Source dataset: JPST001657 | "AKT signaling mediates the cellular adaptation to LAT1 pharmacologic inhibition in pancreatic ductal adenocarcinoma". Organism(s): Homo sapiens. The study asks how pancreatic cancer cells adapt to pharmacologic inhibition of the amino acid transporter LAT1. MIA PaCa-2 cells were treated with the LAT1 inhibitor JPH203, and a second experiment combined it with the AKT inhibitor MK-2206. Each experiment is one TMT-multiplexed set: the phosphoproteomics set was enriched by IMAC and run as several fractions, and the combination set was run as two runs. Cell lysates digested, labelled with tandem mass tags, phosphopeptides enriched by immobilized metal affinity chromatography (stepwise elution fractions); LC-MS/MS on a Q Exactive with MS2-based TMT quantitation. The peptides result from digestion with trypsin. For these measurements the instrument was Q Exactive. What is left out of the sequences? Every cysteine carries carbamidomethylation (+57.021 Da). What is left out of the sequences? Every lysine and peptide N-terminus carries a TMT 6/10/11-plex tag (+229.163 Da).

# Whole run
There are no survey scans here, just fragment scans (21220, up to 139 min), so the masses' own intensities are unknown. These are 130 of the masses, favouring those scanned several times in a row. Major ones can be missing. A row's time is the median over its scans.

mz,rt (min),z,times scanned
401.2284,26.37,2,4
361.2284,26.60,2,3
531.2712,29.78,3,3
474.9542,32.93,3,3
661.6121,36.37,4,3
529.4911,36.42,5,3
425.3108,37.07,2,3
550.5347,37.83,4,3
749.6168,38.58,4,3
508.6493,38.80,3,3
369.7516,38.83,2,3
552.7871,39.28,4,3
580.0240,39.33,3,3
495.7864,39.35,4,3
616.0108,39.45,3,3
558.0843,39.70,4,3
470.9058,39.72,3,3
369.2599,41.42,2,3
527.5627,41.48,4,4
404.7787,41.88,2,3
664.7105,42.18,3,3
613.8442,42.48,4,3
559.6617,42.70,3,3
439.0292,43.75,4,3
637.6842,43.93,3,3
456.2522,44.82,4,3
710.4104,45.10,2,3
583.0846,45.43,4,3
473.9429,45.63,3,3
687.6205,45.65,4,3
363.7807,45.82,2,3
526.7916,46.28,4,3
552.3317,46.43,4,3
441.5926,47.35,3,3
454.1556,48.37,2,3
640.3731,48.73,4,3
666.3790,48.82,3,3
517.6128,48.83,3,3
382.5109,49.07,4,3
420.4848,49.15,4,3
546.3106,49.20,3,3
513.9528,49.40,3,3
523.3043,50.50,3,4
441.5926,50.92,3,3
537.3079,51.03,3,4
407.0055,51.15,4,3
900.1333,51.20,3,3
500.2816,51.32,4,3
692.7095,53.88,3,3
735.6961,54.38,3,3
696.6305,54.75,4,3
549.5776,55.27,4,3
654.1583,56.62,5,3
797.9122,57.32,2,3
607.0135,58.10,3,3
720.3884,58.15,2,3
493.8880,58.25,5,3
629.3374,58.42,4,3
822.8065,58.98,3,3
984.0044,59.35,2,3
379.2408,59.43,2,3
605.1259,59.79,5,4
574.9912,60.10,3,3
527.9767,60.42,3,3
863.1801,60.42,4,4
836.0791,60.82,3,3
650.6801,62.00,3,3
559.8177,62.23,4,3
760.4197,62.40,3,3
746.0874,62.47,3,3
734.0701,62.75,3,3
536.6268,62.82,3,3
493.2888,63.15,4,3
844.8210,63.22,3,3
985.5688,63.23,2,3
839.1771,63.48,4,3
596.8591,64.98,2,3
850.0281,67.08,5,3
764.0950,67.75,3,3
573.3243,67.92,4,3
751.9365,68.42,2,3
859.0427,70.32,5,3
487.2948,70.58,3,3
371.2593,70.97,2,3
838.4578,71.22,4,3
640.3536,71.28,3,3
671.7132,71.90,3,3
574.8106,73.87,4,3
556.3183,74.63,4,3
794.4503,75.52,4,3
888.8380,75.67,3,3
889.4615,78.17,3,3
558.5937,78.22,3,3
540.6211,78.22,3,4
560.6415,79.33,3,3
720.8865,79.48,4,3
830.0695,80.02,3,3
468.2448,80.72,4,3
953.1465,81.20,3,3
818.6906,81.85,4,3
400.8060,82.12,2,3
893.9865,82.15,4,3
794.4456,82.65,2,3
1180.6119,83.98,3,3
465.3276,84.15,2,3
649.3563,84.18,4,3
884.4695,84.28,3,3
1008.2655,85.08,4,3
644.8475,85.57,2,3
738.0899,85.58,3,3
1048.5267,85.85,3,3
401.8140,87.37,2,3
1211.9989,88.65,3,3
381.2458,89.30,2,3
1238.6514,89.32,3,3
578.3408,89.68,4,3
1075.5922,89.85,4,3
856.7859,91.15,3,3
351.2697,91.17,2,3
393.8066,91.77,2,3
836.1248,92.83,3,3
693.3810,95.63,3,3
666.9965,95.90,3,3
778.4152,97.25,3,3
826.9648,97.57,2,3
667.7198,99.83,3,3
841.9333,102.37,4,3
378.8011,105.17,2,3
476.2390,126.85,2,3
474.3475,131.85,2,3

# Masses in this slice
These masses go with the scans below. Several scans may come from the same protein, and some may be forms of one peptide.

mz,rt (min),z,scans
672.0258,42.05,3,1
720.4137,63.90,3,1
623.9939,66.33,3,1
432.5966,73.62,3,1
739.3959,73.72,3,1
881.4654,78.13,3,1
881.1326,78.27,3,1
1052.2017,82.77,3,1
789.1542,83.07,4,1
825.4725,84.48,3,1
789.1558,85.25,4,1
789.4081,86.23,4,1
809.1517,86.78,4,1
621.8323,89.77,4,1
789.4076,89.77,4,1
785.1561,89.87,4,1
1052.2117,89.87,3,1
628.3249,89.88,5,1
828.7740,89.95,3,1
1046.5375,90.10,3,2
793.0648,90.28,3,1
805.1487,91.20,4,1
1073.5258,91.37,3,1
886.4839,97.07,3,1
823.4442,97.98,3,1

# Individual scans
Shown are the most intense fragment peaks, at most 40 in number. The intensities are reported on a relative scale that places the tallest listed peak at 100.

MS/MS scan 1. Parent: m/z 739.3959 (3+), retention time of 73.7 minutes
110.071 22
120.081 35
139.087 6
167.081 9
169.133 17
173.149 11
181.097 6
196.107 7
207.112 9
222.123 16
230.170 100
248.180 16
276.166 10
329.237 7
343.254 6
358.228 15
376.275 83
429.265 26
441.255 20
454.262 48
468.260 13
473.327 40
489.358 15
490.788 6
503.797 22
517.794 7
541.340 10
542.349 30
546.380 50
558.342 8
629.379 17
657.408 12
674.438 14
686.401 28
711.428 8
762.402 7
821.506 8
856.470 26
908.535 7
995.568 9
What it could be: {"QAISGTS(+79.97)PVASSFQGIK": "medium, 75%", "QAISGT(+79.97)SPVASSFQGIK": "very low, 25%"}
Peak annotations, assuming the first:
m/z 230.170: whole tag
m/z 376.275: y_1
m/z 546.380: y_3
m/z 120.081: immonium F
m/z 542.349: b_3
m/z 686.401: b_5
m/z 856.470: b_7-H3PO4
m/z 429.265: b_2
m/z 629.379: b_4
m/z 358.228: b_1
m/z 489.358: y_2
m/z 674.438: y_4
m/z 657.408: y_4-NH3
m/z 995.568: y_7
m/z 821.506: y_5
m/z 908.535: y_6

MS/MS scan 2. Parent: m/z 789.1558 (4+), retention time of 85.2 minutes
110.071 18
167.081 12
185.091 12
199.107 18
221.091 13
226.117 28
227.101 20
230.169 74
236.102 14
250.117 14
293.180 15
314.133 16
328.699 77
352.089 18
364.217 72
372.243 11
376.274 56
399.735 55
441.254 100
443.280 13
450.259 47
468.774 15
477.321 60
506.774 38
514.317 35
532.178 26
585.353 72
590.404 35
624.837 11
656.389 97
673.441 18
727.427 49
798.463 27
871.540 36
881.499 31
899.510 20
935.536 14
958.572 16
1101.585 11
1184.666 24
What it could be: {"AAAAAAAATMALAAPSS(+79.97)PTPESPTM(+15.99)LTK": "low, 50%", "AAAAAAAATMALAAPSSPT(+79.97)PESPTM(+15.99)LTK": "very low, 30%", "AAAAAAAATMALAAPS(+79.97)SPTPESPTM(+15.99)LTK": "very low, 15%", "AAAAAAAATMALAAPSSPTPES(+79.97)PTM(+15.99)LTK": "very low, 5%"}
Peak annotations, assuming the first:
m/z 656.389: b_6
m/z 230.169: whole tag
m/z 585.353: b_5
m/z 477.321: y_2
m/z 376.274: y_1
m/z 727.427: b_7
m/z 871.540: y_6-CH4SO
m/z 590.404: y_3
m/z 514.317: b_4
m/z 881.499: b_9-H2O
m/z 798.463: b_8
m/z 1184.666: y_9-CH4SO
m/z 899.510: b_9
m/z 227.101: internal-PE
m/z 199.107: internal-PT
m/z 673.441: y_4-CH4SO
m/z 352.089: internal-PSS(+79.97)
m/z 314.133: internal-PES
m/z 958.572: y_7-CH4SO
m/z 935.536: y_6
m/z 443.280: b_3
m/z 167.081: internal-PS-H2O
m/z 185.091: internal-PS
m/z 624.837: y_9^2
m/z 1101.585: b_11
m/z 372.243: b_2

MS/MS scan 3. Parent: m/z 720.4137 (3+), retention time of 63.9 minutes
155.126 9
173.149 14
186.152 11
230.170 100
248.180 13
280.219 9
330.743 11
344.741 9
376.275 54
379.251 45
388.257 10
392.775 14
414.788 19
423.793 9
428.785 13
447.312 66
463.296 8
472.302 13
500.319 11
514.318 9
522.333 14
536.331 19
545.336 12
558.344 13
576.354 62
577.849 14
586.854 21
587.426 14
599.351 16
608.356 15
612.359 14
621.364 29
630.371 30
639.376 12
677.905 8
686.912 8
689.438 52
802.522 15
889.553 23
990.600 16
What it could be: {"KTS(+79.97)VSQTSLLEAK": "fairly high, 90%", "KTSVS(+79.97)QTSLLEAK": "very low, 5%"}
Peak annotations, assuming the first:
m/z 230.170: whole tag
m/z 447.312: y_2
m/z 576.354: y_3
m/z 376.275: y_1
m/z 689.438: y_4
m/z 379.251: b_3-H3PO4^2
m/z 630.371: b_8-H3PO4^2
m/z 889.553: y_6
m/z 586.854: b_7-H3PO4^2
m/z 536.331: b_6-H3PO4^2
m/z 990.600: y_7
m/z 802.522: y_5
m/z 587.426: b_1
m/z 558.344: y_3-H2O
m/z 428.785: b_4-H3PO4^2
m/z 472.302: b_5-H3PO4^2
m/z 344.741: b_2^2
m/z 686.912: b_9-H3PO4^2

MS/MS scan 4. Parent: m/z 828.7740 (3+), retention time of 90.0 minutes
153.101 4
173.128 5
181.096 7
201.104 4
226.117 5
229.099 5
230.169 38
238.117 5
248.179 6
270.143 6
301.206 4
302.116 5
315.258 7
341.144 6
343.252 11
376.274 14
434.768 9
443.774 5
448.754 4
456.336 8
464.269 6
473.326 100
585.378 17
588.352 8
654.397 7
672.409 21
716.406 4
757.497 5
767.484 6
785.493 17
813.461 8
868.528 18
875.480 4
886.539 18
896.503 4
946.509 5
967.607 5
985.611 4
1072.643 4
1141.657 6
What it could be: {"ILESITVSSLM(+15.99)AT(+79.97)PQDPK": "fairly high, 95%"}
Peak annotations:
m/z 473.326: y_2
m/z 230.169: whole tag
m/z 672.409: b_4
m/z 886.539: b_6
m/z 868.528: b_6-H2O
m/z 785.493: b_5
m/z 585.378: b_3
m/z 376.274: y_1
m/z 343.252: b_1
m/z 588.352: y_3
m/z 456.336: b_2
m/z 813.461: y_5
m/z 315.258: a_1
m/z 654.397: b_4-H2O
m/z 341.144: internal-PQD
m/z 767.484: b_5-H2O
m/z 1141.657: b_9-H2O
m/z 226.117: internal-PQ
m/z 757.497: a_5
m/z 985.611: b_7
m/z 896.503: y_6-H3PO4
m/z 716.406: y_4
m/z 448.754: y_6-H3PO4^2
m/z 1072.643: b_8

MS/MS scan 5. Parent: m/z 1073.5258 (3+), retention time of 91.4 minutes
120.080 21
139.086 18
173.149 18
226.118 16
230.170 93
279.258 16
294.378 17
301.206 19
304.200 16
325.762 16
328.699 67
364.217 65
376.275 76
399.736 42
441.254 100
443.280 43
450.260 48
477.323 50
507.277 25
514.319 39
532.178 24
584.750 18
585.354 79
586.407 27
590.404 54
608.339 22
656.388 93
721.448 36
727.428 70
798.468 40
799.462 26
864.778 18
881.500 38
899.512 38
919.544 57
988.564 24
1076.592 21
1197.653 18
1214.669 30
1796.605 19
What it could be: {"AAAAAAAATMALAAPSS(+79.97)PTPES(+79.97)PTMLTK picked at isotope +1": "low, 50%", "AAAAAAAATMALAAPSSPT(+79.97)PES(+79.97)PTMLTK picked at isotope +1": "very low, 30%", "AAAAAAAATMALAAPS(+79.97)SPTPES(+79.97)PTMLTK picked at isotope +1": "very low, 15%"}
Peak annotations, assuming the first:
m/z 230.170: whole tag
m/z 656.388: b_6
m/z 585.354: b_5
m/z 376.275: y_1
m/z 727.428: b_7
m/z 919.544: y_6
m/z 590.404: y_3
m/z 477.323: y_2
m/z 443.280: b_3
m/z 798.468: b_8
m/z 514.319: b_4
m/z 899.512: b_9
m/z 881.500: b_9-H2O
m/z 721.448: y_4
m/z 1214.669: b_12
m/z 988.564: y_7-H3PO4
m/z 301.206: b_1

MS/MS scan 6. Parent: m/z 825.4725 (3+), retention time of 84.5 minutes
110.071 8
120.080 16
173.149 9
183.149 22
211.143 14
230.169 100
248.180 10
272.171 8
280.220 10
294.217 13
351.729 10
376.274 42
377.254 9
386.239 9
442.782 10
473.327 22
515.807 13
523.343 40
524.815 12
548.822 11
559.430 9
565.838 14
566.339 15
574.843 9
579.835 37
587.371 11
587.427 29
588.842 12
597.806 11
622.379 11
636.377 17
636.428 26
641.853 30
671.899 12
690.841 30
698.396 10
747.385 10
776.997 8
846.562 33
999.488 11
What it could be: {"KPS(+79.97)YNQLASTPIIFK": "high, 98%"}
Peak annotations:
m/z 230.169: whole tag
m/z 376.274: y_1
m/z 523.343: y_2
m/z 579.835: b_6-H3PO4^2
m/z 846.562: y_5
m/z 587.427: b_1
m/z 636.428: y_3
m/z 183.149: internal-PI-CO
m/z 636.377: b_7-H3PO4^2
m/z 120.080: immonium F
m/z 211.143: internal-PI
m/z 515.807: b_5-H3PO4^2
m/z 294.217: b_1^2
m/z 671.899: b_8-H3PO4^2
m/z 559.430: a_1
m/z 377.254: b_3-H3PO4^2

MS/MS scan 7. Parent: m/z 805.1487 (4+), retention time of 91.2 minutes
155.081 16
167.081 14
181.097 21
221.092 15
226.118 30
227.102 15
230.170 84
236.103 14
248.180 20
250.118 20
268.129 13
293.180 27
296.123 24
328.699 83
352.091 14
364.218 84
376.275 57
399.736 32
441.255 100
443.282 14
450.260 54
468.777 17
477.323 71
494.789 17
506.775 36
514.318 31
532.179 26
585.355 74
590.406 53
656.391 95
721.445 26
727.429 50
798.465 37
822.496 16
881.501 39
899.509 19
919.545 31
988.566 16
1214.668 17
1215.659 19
What it could be: {"AAAAAAAATMALAAPSSPT(+79.97)PES(+79.97)PTMLTK": "low, 45%", "AAAAAAAATMALAAPSS(+79.97)PTPES(+79.97)PTMLTK": "very low, 35%", "AAAAAAAATMALAAPS(+79.97)SPTPES(+79.97)PTMLTK": "very low, 10%", "AAAAAAAAT(+79.97)MALAAPSSPTPES(+79.97)PTMLTK": "very low, 5%"}
Peak annotations, assuming the first:
m/z 656.391: b_6
m/z 230.170: whole tag
m/z 585.355: b_5
m/z 477.323: y_2
m/z 376.275: y_1
m/z 590.406: y_3
m/z 727.429: b_7
m/z 881.501: b_9-H2O
m/z 798.465: b_8
m/z 514.318: b_4
m/z 919.545: y_6
m/z 721.445: y_4
m/z 899.509: b_9
m/z 494.789: y_7-H3PO4^2
m/z 1214.668: b_12
m/z 988.566: y_7-H3PO4
m/z 822.496: y_5
m/z 227.102: internal-PE
m/z 443.282: b_3

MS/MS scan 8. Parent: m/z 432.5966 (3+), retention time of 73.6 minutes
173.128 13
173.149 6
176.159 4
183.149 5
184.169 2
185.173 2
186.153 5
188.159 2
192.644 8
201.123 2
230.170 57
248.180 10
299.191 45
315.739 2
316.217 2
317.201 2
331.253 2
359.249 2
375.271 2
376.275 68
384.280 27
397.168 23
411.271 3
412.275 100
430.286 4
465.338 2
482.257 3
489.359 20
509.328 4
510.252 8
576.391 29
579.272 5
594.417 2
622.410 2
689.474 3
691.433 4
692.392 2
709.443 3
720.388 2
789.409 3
What it could be: {"S(+79.97)IPLSIK": "fairly high, 90%", "S(+79.97)LPLSLK": "very low, 5%"}
Peak annotations, assuming the first:
m/z 412.275: b_2-H3PO4
m/z 376.275: y_1
m/z 230.170: whole tag
m/z 576.391: y_3
m/z 397.168: b_1
m/z 489.359: y_2
m/z 173.128: internal-LS-CO
m/z 510.252: b_2
m/z 509.328: b_3-H3PO4
m/z 482.257: a_2
m/z 789.409: b_5-H2O
m/z 689.474: y_4
m/z 709.443: b_5-H3PO4
m/z 359.249: y_1-NH3
m/z 622.410: b_4-H3PO4
m/z 720.388: b_4
m/z 692.392: a_4
m/z 201.123: internal-LS

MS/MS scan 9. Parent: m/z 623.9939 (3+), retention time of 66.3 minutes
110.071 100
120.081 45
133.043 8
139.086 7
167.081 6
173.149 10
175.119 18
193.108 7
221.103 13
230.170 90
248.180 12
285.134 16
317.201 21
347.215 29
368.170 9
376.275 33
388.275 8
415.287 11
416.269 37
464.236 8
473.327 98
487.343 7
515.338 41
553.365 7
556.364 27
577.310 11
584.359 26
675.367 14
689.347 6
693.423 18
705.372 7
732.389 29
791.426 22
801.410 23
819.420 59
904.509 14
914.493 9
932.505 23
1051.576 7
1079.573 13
What it could be: {"SVVCGSLFHT(+79.97)PK": "high, 99%"}
Peak annotations:
m/z 110.071: immonium H
m/z 473.327: y_2
m/z 230.170: whole tag
m/z 819.420: b_6
m/z 120.081: immonium F
m/z 515.338: b_3
m/z 416.269: b_2
m/z 376.275: y_1
m/z 347.215: y_4-H3PO4^2
m/z 732.389: b_5
m/z 556.364: y_3-H3PO4
m/z 932.505: b_7
m/z 801.410: b_6-H2O
m/z 791.426: a_6
m/z 317.201: b_1
m/z 693.423: y_4-H3PO4
m/z 285.134: internal-FH
m/z 675.367: b_4
m/z 904.509: a_7
m/z 1079.573: b_8
m/z 914.493: b_7-H2O
m/z 133.043: immonium C(cam)
m/z 388.275: a_2
m/z 487.343: a_3
m/z 1051.576: a_8

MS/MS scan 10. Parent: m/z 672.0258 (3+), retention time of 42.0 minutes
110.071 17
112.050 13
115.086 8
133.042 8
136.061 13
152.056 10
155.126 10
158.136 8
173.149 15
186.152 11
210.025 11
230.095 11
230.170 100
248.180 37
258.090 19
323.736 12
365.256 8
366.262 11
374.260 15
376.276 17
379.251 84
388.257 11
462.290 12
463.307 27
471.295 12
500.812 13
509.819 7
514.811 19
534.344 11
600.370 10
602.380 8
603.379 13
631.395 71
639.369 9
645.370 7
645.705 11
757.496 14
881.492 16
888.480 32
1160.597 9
What it could be: {"SKT(+79.97)PSSPCPASK": "medium, 80%", "S(+79.97)KTPSSPCPASK": "very low, 10%", "SKTPS(+79.97)SPCPASK": "very low, 10%"}
Peak annotations, assuming the first:
m/z 230.170: whole tag
m/z 379.251: b_3-H3PO4^2
m/z 631.395: y_4
m/z 888.480: y_6
m/z 463.307: y_2
m/z 514.811: b_6-H3PO4^2
m/z 376.276: y_1
m/z 757.496: b_3-H3PO4
m/z 471.295: b_5-H3PO4^2
m/z 534.344: y_3
m/z 639.369: precursor-H3PO4^3
m/z 133.042: immonium C(cam)

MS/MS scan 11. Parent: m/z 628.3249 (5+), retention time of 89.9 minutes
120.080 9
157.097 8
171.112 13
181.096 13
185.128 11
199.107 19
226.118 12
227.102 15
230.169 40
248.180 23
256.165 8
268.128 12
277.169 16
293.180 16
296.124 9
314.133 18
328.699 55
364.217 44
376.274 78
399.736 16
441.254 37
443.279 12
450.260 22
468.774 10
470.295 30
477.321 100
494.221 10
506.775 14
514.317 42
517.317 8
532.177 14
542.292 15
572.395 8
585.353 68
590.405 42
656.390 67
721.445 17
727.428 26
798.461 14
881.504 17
What it could be: {"AAAAAAAAT(+79.97)MALAAPSSPTPESPTMLTK": "medium, 80%"}
Peak annotations:
m/z 477.321: y_2
m/z 376.274: y_1
m/z 585.353: b_5
m/z 656.390: b_6
m/z 590.405: y_3
m/z 514.317: b_4
m/z 230.169: whole tag
m/z 727.428: b_7
m/z 199.107: internal-PT
m/z 314.133: internal-PES
m/z 721.445: y_4
m/z 881.504: b_9-H3PO4
m/z 227.102: internal-PE
m/z 798.461: b_8
m/z 181.096: internal-PT-H2O
m/z 171.112: internal-PT-CO
m/z 443.279: b_3
m/z 185.128: internal-AL
m/z 296.124: internal-PES-H2O
m/z 572.395: y_3-H2O
m/z 256.165: internal-ALA

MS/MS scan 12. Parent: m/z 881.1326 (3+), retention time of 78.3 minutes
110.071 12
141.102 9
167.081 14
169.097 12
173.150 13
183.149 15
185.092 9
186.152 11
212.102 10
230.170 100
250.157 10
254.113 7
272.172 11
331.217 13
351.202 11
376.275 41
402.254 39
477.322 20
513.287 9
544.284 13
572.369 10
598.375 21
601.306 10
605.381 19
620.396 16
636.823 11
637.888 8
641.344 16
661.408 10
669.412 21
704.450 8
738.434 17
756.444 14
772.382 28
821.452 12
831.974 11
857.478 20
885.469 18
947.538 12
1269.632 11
What it could be: {"PGEQMIPTADMPKS(+79.97)PFK": "fairly high, 90%"}
Peak annotations:
m/z 230.170: whole tag
m/z 376.275: y_1
m/z 772.382: b_5
m/z 857.478: a_6
m/z 885.469: b_6
m/z 641.344: b_4
m/z 620.396: y_3
m/z 1269.632: b_10
m/z 572.369: y_6-H3PO4^2
m/z 513.287: b_3
m/z 637.888: y_7-H3PO4^2

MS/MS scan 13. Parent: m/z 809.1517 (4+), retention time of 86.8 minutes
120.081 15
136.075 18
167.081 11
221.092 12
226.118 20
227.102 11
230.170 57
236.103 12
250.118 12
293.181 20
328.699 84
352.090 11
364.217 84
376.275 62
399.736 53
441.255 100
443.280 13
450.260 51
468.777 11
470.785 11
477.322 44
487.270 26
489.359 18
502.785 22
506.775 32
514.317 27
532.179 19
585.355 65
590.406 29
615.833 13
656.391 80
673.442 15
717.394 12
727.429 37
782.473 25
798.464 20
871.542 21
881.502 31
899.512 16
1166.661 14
What it could be: {"AAAAAAAATMALAAPSSPT(+79.97)PES(+79.97)PTM(+15.99)LTK": "very low, 30%", "AAAAAAAATMALAAPSS(+79.97)PTPES(+79.97)PTM(+15.99)LTK": "very low, 30%", "AAAAAAAATMALAAPS(+79.97)SPTPES(+79.97)PTM(+15.99)LTK": "very low, 10%"}
Peak annotations, assuming the first:
m/z 656.391: b_6
m/z 585.355: b_5
m/z 376.275: y_1
m/z 230.170: whole tag
m/z 477.322: y_2
m/z 727.429: b_7
m/z 881.502: b_9-H2O
m/z 590.406: y_3
m/z 514.317: b_4
m/z 502.785: y_7-H3PO4^2
m/z 871.542: y_6-CH4SO
m/z 798.464: b_8
m/z 899.512: b_9
m/z 673.442: y_4-CH4SO
m/z 443.280: b_3
m/z 615.833: y_9-H3PO4^2

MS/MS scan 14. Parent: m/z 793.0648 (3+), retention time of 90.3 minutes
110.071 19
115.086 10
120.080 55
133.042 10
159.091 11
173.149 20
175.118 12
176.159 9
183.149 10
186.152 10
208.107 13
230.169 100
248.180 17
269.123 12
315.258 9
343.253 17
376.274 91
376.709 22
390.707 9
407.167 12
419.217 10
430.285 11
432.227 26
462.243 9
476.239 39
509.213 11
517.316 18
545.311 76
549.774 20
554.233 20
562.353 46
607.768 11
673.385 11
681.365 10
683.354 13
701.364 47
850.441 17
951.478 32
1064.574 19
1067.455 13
What it could be: {"DSLSS(+79.97)PGNFVLTCQWK": "medium, 75%", "DSLS(+79.97)SPGNFVLTCQWK": "very low, 15%"}
Peak annotations, assuming the first:
m/z 230.169: whole tag
m/z 376.274: y_1
m/z 545.311: b_3
m/z 120.080: immonium F
m/z 701.364: b_5-H3PO4
m/z 562.353: y_2
m/z 432.227: b_2
m/z 1064.574: y_6
m/z 517.316: a_3
m/z 850.441: y_4
m/z 1067.455: b_8
m/z 269.123: internal-PGN
m/z 673.385: y_3-NH3
m/z 159.091: immonium W
m/z 133.042: immonium C(cam)

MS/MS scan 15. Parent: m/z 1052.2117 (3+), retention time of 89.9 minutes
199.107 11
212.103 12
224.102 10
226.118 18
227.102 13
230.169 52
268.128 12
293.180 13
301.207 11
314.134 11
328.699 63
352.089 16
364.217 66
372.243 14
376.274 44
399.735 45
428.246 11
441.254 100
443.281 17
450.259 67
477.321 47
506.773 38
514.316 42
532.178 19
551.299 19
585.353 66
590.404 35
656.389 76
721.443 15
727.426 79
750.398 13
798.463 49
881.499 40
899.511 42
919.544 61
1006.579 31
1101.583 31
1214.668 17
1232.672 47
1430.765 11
What it could be: {"AAAAAAAATM(+15.99)ALAAPSS(+79.97)PTPESPTMLTK picked at isotope +1": "low, 55%", "AAAAAAAATM(+15.99)ALAAPSSPT(+79.97)PESPTMLTK picked at isotope +1": "very low, 20%", "AAAAAAAATMALAAP(+15.99)S(+79.97)SPTPESPTMLTK picked at isotope +1": "very low, 10%"}
Peak annotations, assuming the first:
m/z 727.426: b_7
m/z 656.389: b_6
m/z 585.353: b_5
m/z 919.544: y_6
m/z 230.169: whole tag
m/z 798.463: b_8
m/z 1232.672: y_9
m/z 477.321: y_2
m/z 376.274: y_1
m/z 899.511: b_9
m/z 514.316: b_4
m/z 881.499: b_9-H2O
m/z 590.404: y_3
m/z 1006.579: y_7
m/z 443.281: b_3
m/z 1214.668: y_9-H2O
m/z 352.089: internal-PSS(+79.97)
m/z 721.443: y_4
m/z 372.243: b_2
m/z 227.102: internal-PE
m/z 750.398: y_12-H3PO4^2
m/z 314.134: internal-PES
m/z 1430.765: y_11
m/z 301.207: b_1
m/z 199.107: internal-PT

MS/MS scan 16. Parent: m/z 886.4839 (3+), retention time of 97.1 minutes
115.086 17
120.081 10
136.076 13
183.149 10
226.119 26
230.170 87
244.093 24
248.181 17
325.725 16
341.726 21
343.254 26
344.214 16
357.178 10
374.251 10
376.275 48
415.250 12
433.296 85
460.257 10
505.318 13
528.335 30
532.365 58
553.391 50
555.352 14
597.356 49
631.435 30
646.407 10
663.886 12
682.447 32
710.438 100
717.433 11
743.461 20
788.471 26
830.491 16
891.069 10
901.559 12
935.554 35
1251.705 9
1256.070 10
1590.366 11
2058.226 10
What it could be: {"LPLPPPVS(+79.97)PICTFVSPAAQK": "fairly high, 85%"}
Peak annotations:
m/z 230.170: whole tag
m/z 553.391: b_3
m/z 376.275: y_1
m/z 343.254: b_1
m/z 743.461: y_5
m/z 830.491: y_6
m/z 120.081: immonium F
m/z 646.407: y_4

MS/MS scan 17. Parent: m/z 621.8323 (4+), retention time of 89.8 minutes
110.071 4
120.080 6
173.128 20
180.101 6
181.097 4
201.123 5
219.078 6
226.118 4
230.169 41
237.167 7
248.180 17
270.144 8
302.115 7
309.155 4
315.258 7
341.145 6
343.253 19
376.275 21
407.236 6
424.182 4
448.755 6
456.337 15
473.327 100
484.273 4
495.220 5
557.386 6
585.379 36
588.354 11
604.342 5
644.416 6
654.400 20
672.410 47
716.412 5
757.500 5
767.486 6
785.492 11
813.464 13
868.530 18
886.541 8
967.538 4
The same neutral mass as scan 4, in a different charge state and at about the same time. Shared peaks include that scan's b_4, b_5, b_6, y_1, y_2, y_3, y_4 and y_5.
What it could be: {"ILESITVSSLM(+15.99)AT(+79.97)PQDPK": "fairly high, 95%"}
Peak annotations:
m/z 473.327: y_2
m/z 672.410: b_4
m/z 230.169: whole tag
m/z 585.379: b_3
m/z 376.275: y_1
m/z 173.128: internal-SI-CO
m/z 654.400: b_4-H2O
m/z 343.253: b_1
m/z 868.530: b_6-H2O
m/z 456.337: b_2
m/z 813.464: y_5
m/z 785.492: b_5
m/z 588.354: y_3
m/z 886.541: b_6
m/z 237.167: y_2^2
m/z 315.258: a_1
m/z 448.755: y_6-H3PO4^2
m/z 644.416: a_4
m/z 407.236: y_5^2
m/z 219.078: internal-M(+15.99)A
m/z 557.386: a_3
m/z 767.486: b_5-H2O
m/z 341.145: internal-PQD
m/z 201.123: internal-SI
m/z 757.500: a_5
m/z 716.412: y_4
m/z 484.273: y_7-H3PO4^2
m/z 967.538: y_7-H3PO4
m/z 226.118: internal-PQ

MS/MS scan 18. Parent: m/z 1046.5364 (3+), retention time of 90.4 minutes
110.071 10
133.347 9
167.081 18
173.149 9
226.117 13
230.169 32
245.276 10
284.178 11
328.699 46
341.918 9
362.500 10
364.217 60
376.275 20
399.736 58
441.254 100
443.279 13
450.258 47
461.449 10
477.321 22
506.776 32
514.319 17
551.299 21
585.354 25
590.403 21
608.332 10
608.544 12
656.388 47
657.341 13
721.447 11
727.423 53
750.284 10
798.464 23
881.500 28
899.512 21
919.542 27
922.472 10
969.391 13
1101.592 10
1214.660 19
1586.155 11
What it could be: {"AAAAAAAATMALAAPSSPTPES(+79.97)PTMLTK": "low, 50%", "AAAAAAAATMALAAPSS(+79.97)PTPESPTMLTK": "very low, 25%", "AAAAAAAATMALAAPSSPT(+79.97)PESPTMLTK": "very low, 15%", "AAAAAAAATMALAAPS(+79.97)SPTPESPTMLTK": "very low, 5%"}
Peak annotations, assuming the first:
m/z 727.423: b_7
m/z 656.388: b_6
m/z 230.169: whole tag
m/z 881.500: b_9-H2O
m/z 919.542: y_6
m/z 585.354: b_5
m/z 798.464: b_8
m/z 477.321: y_2
m/z 899.512: b_9
m/z 590.403: y_3
m/z 376.275: y_1
m/z 1214.660: b_12
m/z 514.319: b_4
m/z 443.279: b_3
m/z 721.447: y_4
m/z 1101.592: b_11

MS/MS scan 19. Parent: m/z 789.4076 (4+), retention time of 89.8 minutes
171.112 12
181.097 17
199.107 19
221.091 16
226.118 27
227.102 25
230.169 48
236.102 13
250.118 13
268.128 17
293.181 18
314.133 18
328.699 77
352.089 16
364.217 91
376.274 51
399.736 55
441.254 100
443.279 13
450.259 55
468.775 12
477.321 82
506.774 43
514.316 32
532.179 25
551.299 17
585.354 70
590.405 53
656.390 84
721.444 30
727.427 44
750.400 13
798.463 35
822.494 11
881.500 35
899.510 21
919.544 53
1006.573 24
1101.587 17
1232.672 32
What it could be: {"AAAAAAAATM(+15.99)ALAAPS(+79.97)SPTPESPTMLTK picked at isotope +1": "fairly high, 90%"}
Peak annotations:
m/z 656.390: b_6
m/z 477.321: y_2
m/z 585.354: b_5
m/z 919.544: y_6
m/z 590.405: y_3
m/z 376.274: y_1
m/z 230.169: whole tag
m/z 727.427: b_7
m/z 798.463: b_8
m/z 881.500: b_9-H2O
m/z 514.316: b_4
m/z 1232.672: y_9
m/z 721.444: y_4
m/z 227.102: internal-PE
m/z 1006.573: y_7
m/z 899.510: b_9
m/z 199.107: internal-PT
m/z 314.133: internal-PES
m/z 181.097: internal-PT-H2O
m/z 352.089: internal-PS(+79.97)S
m/z 443.279: b_3
m/z 750.400: y_12-H2O^2
m/z 171.112: internal-PT-CO
m/z 822.494: y_5

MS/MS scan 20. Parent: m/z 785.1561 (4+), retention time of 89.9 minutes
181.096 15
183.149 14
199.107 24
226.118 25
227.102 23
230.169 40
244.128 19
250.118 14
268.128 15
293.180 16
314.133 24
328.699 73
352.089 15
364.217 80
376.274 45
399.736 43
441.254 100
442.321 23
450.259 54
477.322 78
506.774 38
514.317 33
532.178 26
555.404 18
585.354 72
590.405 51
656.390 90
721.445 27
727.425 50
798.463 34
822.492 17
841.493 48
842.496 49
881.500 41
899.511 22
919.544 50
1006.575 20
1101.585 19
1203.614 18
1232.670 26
What it could be: {"AAAAAAAATMALAAPSS(+79.97)PTPESPTMLTK": "low, 50%", "AAAAAAAATMALAAPSSPT(+79.97)PESPTMLTK": "very low, 30%", "AAAAAAAATMALAAPS(+79.97)SPTPESPTMLTK": "very low, 15%"}
Peak annotations, assuming the first:
m/z 656.390: b_6
m/z 477.322: y_2
m/z 585.354: b_5
m/z 590.405: y_3
m/z 727.425: b_7
m/z 919.544: y_6
m/z 376.274: y_1
m/z 881.500: b_9-H2O
m/z 230.169: whole tag
m/z 798.463: b_8
m/z 514.317: b_4
m/z 721.445: y_4
m/z 1232.670: y_9
m/z 226.118: internal-AAT-H2O
m/z 199.107: internal-PT
m/z 314.133: internal-PES
m/z 227.102: internal-PE
m/z 899.511: b_9
m/z 1006.575: y_7
m/z 244.128: internal-AAT
m/z 1101.585: b_11
m/z 822.492: y_5
m/z 181.096: internal-PT-H2O
m/z 352.089: internal-PSS(+79.97)

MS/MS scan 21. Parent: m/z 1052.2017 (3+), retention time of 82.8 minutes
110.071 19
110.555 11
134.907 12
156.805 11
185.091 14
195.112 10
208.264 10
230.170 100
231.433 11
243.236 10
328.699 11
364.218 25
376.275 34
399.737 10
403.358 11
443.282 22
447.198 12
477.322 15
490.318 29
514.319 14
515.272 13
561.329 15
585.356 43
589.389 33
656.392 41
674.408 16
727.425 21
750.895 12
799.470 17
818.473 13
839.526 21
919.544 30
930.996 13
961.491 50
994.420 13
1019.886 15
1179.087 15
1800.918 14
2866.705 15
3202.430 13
What it could be: {"AAAAAAAAT(+79.97)M(+15.99)ALAAPSSPTPESPTMLTK picked at isotope +1": "very low, 30%", "AAAAAAAATM(+15.99)ALAAPSSPTPES(+79.97)PTMLTK picked at isotope +1": "very low, 25%", "AAAAAAAATM(+15.99)ALAAPSS(+79.97)PTPESPTMLTK picked at isotope +1": "very low, 20%", "AAAAAAAATM(+15.99)ALAAPSSPT(+79.97)PESPTMLTK picked at isotope +1": "very low, 10%"}
Peak annotations, assuming the first:
m/z 230.170: whole tag
m/z 585.356: b_5
m/z 656.392: b_6
m/z 376.275: y_1
m/z 919.544: y_6
m/z 443.282: b_3
m/z 727.425: b_7
m/z 477.322: y_2
m/z 514.319: b_4
m/z 750.895: y_12-NH3^2

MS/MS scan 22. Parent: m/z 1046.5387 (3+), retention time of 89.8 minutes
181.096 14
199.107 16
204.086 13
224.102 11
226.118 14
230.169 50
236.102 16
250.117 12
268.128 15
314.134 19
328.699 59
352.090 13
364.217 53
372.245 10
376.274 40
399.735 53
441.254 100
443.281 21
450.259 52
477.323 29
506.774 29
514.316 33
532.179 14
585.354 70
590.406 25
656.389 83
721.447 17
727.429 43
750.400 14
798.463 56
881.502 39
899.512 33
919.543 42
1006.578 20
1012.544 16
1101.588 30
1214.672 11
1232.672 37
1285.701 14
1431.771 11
What it could be: {"AAAAAAAATMALAAPSS(+79.97)PTPESPTMLTK": "low, 50%", "AAAAAAAATMALAAPSSPT(+79.97)PESPTMLTK": "low, 45%"}
Peak annotations, assuming the first:
m/z 656.389: b_6
m/z 585.354: b_5
m/z 798.463: b_8
m/z 230.169: whole tag
m/z 727.429: b_7
m/z 919.543: y_6
m/z 376.274: y_1
m/z 881.502: b_9-H2O
m/z 1232.672: y_9
m/z 899.512: b_9
m/z 514.316: b_4
m/z 1101.588: b_11
m/z 477.323: y_2
m/z 590.406: y_3
m/z 443.281: b_3
m/z 1006.578: y_7
m/z 314.134: internal-PES
m/z 721.447: y_4
m/z 1012.544: b_10-H2O
m/z 199.107: internal-PT
m/z 181.096: internal-PT-H2O
m/z 750.400: y_12-H3PO4^2
m/z 1285.701: b_13
m/z 352.090: internal-PSS(+79.97)
m/z 1214.672: b_12
m/z 372.245: b_2

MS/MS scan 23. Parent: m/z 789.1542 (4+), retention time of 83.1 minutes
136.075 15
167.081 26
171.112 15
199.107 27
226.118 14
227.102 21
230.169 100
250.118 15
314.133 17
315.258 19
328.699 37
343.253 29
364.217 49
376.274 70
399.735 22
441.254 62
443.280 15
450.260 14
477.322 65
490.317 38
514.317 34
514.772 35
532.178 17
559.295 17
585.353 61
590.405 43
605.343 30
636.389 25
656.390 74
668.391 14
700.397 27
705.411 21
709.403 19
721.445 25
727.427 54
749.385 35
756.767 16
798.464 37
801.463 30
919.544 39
What it could be: {"AAAAAAAATM(+15.99)ALAAPSS(+79.97)PTPESPTMLTK": "very low, 25%", "AAAAAAAATM(+15.99)ALAAPSSPTPES(+79.97)PTMLTK": "very low, 25%", "AAAAAAAATM(+15.99)ALAAPSSPT(+79.97)PESPTMLTK": "very low, 20%", "AAAAAAAATM(+15.99)ALAAPS(+79.97)SPTPESPTMLTK": "very low, 5%"}
Peak annotations, assuming the first:
m/z 230.169: whole tag
m/z 656.390: b_6
m/z 376.274: y_1
m/z 477.322: y_2
m/z 585.353: b_5
m/z 727.427: b_7
m/z 590.405: y_3
m/z 919.544: y_6
m/z 798.464: b_8
m/z 514.317: b_4
m/z 721.445: y_4
m/z 314.133: internal-PES
m/z 443.280: b_3

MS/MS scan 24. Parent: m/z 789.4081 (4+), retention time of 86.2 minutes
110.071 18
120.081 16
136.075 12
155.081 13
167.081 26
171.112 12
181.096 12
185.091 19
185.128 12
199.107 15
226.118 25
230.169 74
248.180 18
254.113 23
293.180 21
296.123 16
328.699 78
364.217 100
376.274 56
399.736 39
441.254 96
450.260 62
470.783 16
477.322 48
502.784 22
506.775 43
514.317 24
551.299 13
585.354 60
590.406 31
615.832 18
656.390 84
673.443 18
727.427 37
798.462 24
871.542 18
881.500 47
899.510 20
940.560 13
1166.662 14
What it could be: {"AAAAAAAATMALAAPSSPTPES(+79.97)PTM(+15.99)LTK picked at isotope +1": "medium, 75%", "AAAAAAAATMALAAPSSPTPESPT(+79.97)M(+15.99)LTK picked at isotope +1": "very low, 10%"}
Peak annotations, assuming the first:
m/z 656.390: b_6
m/z 230.169: whole tag
m/z 585.354: b_5
m/z 376.274: y_1
m/z 477.322: y_2
m/z 881.500: b_9-H2O
m/z 727.427: b_7
m/z 590.406: y_3
m/z 798.462: b_8
m/z 514.317: b_4
m/z 502.784: y_7-H3PO4^2
m/z 899.510: b_9
m/z 871.542: y_6-CH4SO
m/z 615.832: y_9-H3PO4^2
m/z 673.443: y_4-CH4SO

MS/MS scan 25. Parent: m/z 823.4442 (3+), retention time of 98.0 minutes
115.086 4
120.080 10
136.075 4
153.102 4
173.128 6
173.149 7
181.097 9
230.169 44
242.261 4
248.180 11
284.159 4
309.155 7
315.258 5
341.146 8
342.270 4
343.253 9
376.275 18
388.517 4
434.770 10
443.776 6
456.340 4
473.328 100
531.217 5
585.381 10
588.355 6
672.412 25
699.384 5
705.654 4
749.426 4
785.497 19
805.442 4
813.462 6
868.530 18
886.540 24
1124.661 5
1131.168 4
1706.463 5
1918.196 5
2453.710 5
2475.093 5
Compared with scan 17, this peptide measures about 15.99 Da lighter. The peaks in common include scan 17's b_3, b_4, b_5, b_6, y_1, y_2, y_3 and y_5.
What it could be: {"ILESITVSSLMAT(+79.97)PQDPK": "low, 55%", "ILESITVS(+79.97)SLMATPQDPK": "very low, 25%", "ILESITVSS(+79.97)LMATPQDPK": "very low, 20%"}
Peak annotations, assuming the first:
m/z 473.328: y_2
m/z 230.169: whole tag
m/z 672.412: b_4
m/z 886.540: b_6
m/z 785.497: b_5
m/z 868.530: b_6-H2O
m/z 376.275: y_1
m/z 585.381: b_3
m/z 343.253: b_1
m/z 341.146: internal-PQD
m/z 588.355: y_3
m/z 813.462: y_5
m/z 315.258: a_1
m/z 699.384: y_4-NH3
m/z 456.340: b_2

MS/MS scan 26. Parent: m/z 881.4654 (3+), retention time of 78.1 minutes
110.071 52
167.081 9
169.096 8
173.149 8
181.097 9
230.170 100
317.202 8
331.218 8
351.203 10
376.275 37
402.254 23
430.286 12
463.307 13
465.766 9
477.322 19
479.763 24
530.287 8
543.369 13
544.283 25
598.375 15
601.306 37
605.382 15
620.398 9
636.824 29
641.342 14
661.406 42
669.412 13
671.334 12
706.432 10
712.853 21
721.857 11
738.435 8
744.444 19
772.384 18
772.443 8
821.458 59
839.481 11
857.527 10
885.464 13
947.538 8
What it could be: {"SLLYDHENASTLILT(+79.97)PTSK picked at isotope +1": "medium, 75%", "SLLYDHENAS(+79.97)TLILTPTSK picked at isotope +1": "very low, 20%"}
Peak annotations, assuming the first:
m/z 230.170: whole tag
m/z 821.458: b_5
m/z 110.071: immonium H
m/z 661.406: y_4
m/z 376.275: y_1
m/z 601.306: b_8^2
m/z 636.824: b_9^2
m/z 544.283: b_7^2
m/z 479.763: b_6^2
m/z 744.444: y_5-H3PO4
m/z 463.307: y_2
m/z 543.369: b_3
m/z 671.334: b_10-H2O^2
m/z 430.286: b_2
m/z 721.857: b_11-H2O^2
m/z 706.432: b_4
m/z 857.527: y_6-H3PO4
m/z 317.202: b_1

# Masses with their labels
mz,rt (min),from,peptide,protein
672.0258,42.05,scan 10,SKT(+79.97)PSSPCPASK (site uncertain),INCENP
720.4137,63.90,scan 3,KTS(+79.97)VSQTSLLEAK (site uncertain),BRCA2
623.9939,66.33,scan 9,SVVCGSLFHT(+79.97)PK,BRCA2
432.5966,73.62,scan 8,S(+79.97)IPLSIK,BAP1 (or a close relative)
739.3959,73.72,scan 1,QAISGTS(+79.97)PVASSFQGIK (site uncertain),BRCA2
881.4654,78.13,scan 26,SLLYDHENASTLILT(+79.97)PTSK picked at isotope +1 (site uncertain),BRCA2
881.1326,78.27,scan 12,PGEQMIPTADMPKS(+79.97)PFK,-
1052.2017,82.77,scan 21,AAAAAAAAT(+79.97)M(+15.99)ALAAPSSPTPESPTMLTK picked at isotope +1 (site uncertain),INCENP
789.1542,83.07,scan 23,AAAAAAAATM(+15.99)ALAAPSS(+79.97)PTPESPTMLTK (site uncertain),INCENP
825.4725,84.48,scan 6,KPS(+79.97)YNQLASTPIIFK,BRCA2
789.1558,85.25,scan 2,AAAAAAAATMALAAPSS(+79.97)PTPESPTM(+15.99)LTK (site uncertain),INCENP
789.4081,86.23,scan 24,AAAAAAAATMALAAPSSPTPES(+79.97)PTM(+15.99)LTK picked at isotope +1 (site uncertain),INCENP
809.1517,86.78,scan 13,AAAAAAAATMALAAPSSPT(+79.97)PES(+79.97)PTM(+15.99)LTK (only a guess),"INCENP, if the peptide is right"
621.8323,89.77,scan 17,ILESITVSSLM(+15.99)AT(+79.97)PQDPK,INCENP
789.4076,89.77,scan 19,AAAAAAAATM(+15.99)ALAAPS(+79.97)SPTPESPTMLTK picked at isotope +1,INCENP
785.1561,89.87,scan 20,AAAAAAAATMALAAPSS(+79.97)PTPESPTMLTK (site uncertain),INCENP
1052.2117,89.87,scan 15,AAAAAAAATM(+15.99)ALAAPSS(+79.97)PTPESPTMLTK picked at isotope +1 (site uncertain),INCENP
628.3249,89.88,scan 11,AAAAAAAAT(+79.97)MALAAPSSPTPESPTMLTK (uncertain),"INCENP, if the peptide is right"
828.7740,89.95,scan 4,ILESITVSSLM(+15.99)AT(+79.97)PQDPK,INCENP
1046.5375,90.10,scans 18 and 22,AAAAAAAATMALAAPSSPTPES(+79.97)PTMLTK (site uncertain),INCENP
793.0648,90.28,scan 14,DSLSS(+79.97)PGNFVLTCQWK (site uncertain),BCAR3
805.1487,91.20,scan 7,AAAAAAAATMALAAPSSPT(+79.97)PES(+79.97)PTMLTK (site uncertain),INCENP
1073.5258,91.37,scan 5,AAAAAAAATMALAAPSS(+79.97)PTPES(+79.97)PTMLTK picked at isotope +1 (site uncertain),INCENP
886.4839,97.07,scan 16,LPLPPPVS(+79.97)PICTFVSPAAQK,BRCA2
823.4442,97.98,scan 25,ILESITVSSLMAT(+79.97)PQDPK (site uncertain),INCENP

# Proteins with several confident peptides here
- Scans 1, 3, 6, 9, 16 and 26: 6 peptides of Breast cancer type 2 susceptibility protein (BRCA2, P51587). These scans cover residues 68-82, 158-169, 486-502, 758-776, 1678-1690 and 3277-3296 of its 3418 residues.
- Scans 2, 4, 5, 7, 10, 15, 17, 18, 19, 20, 21, 22, 23, 24 and 25: 3 peptides of Inner centromere protein (INCENP, Q9NQS7). These scans cover residues 127-154, 227-244 and 476-487 of its 918 residues. Scans 11 and 13 may belong here too.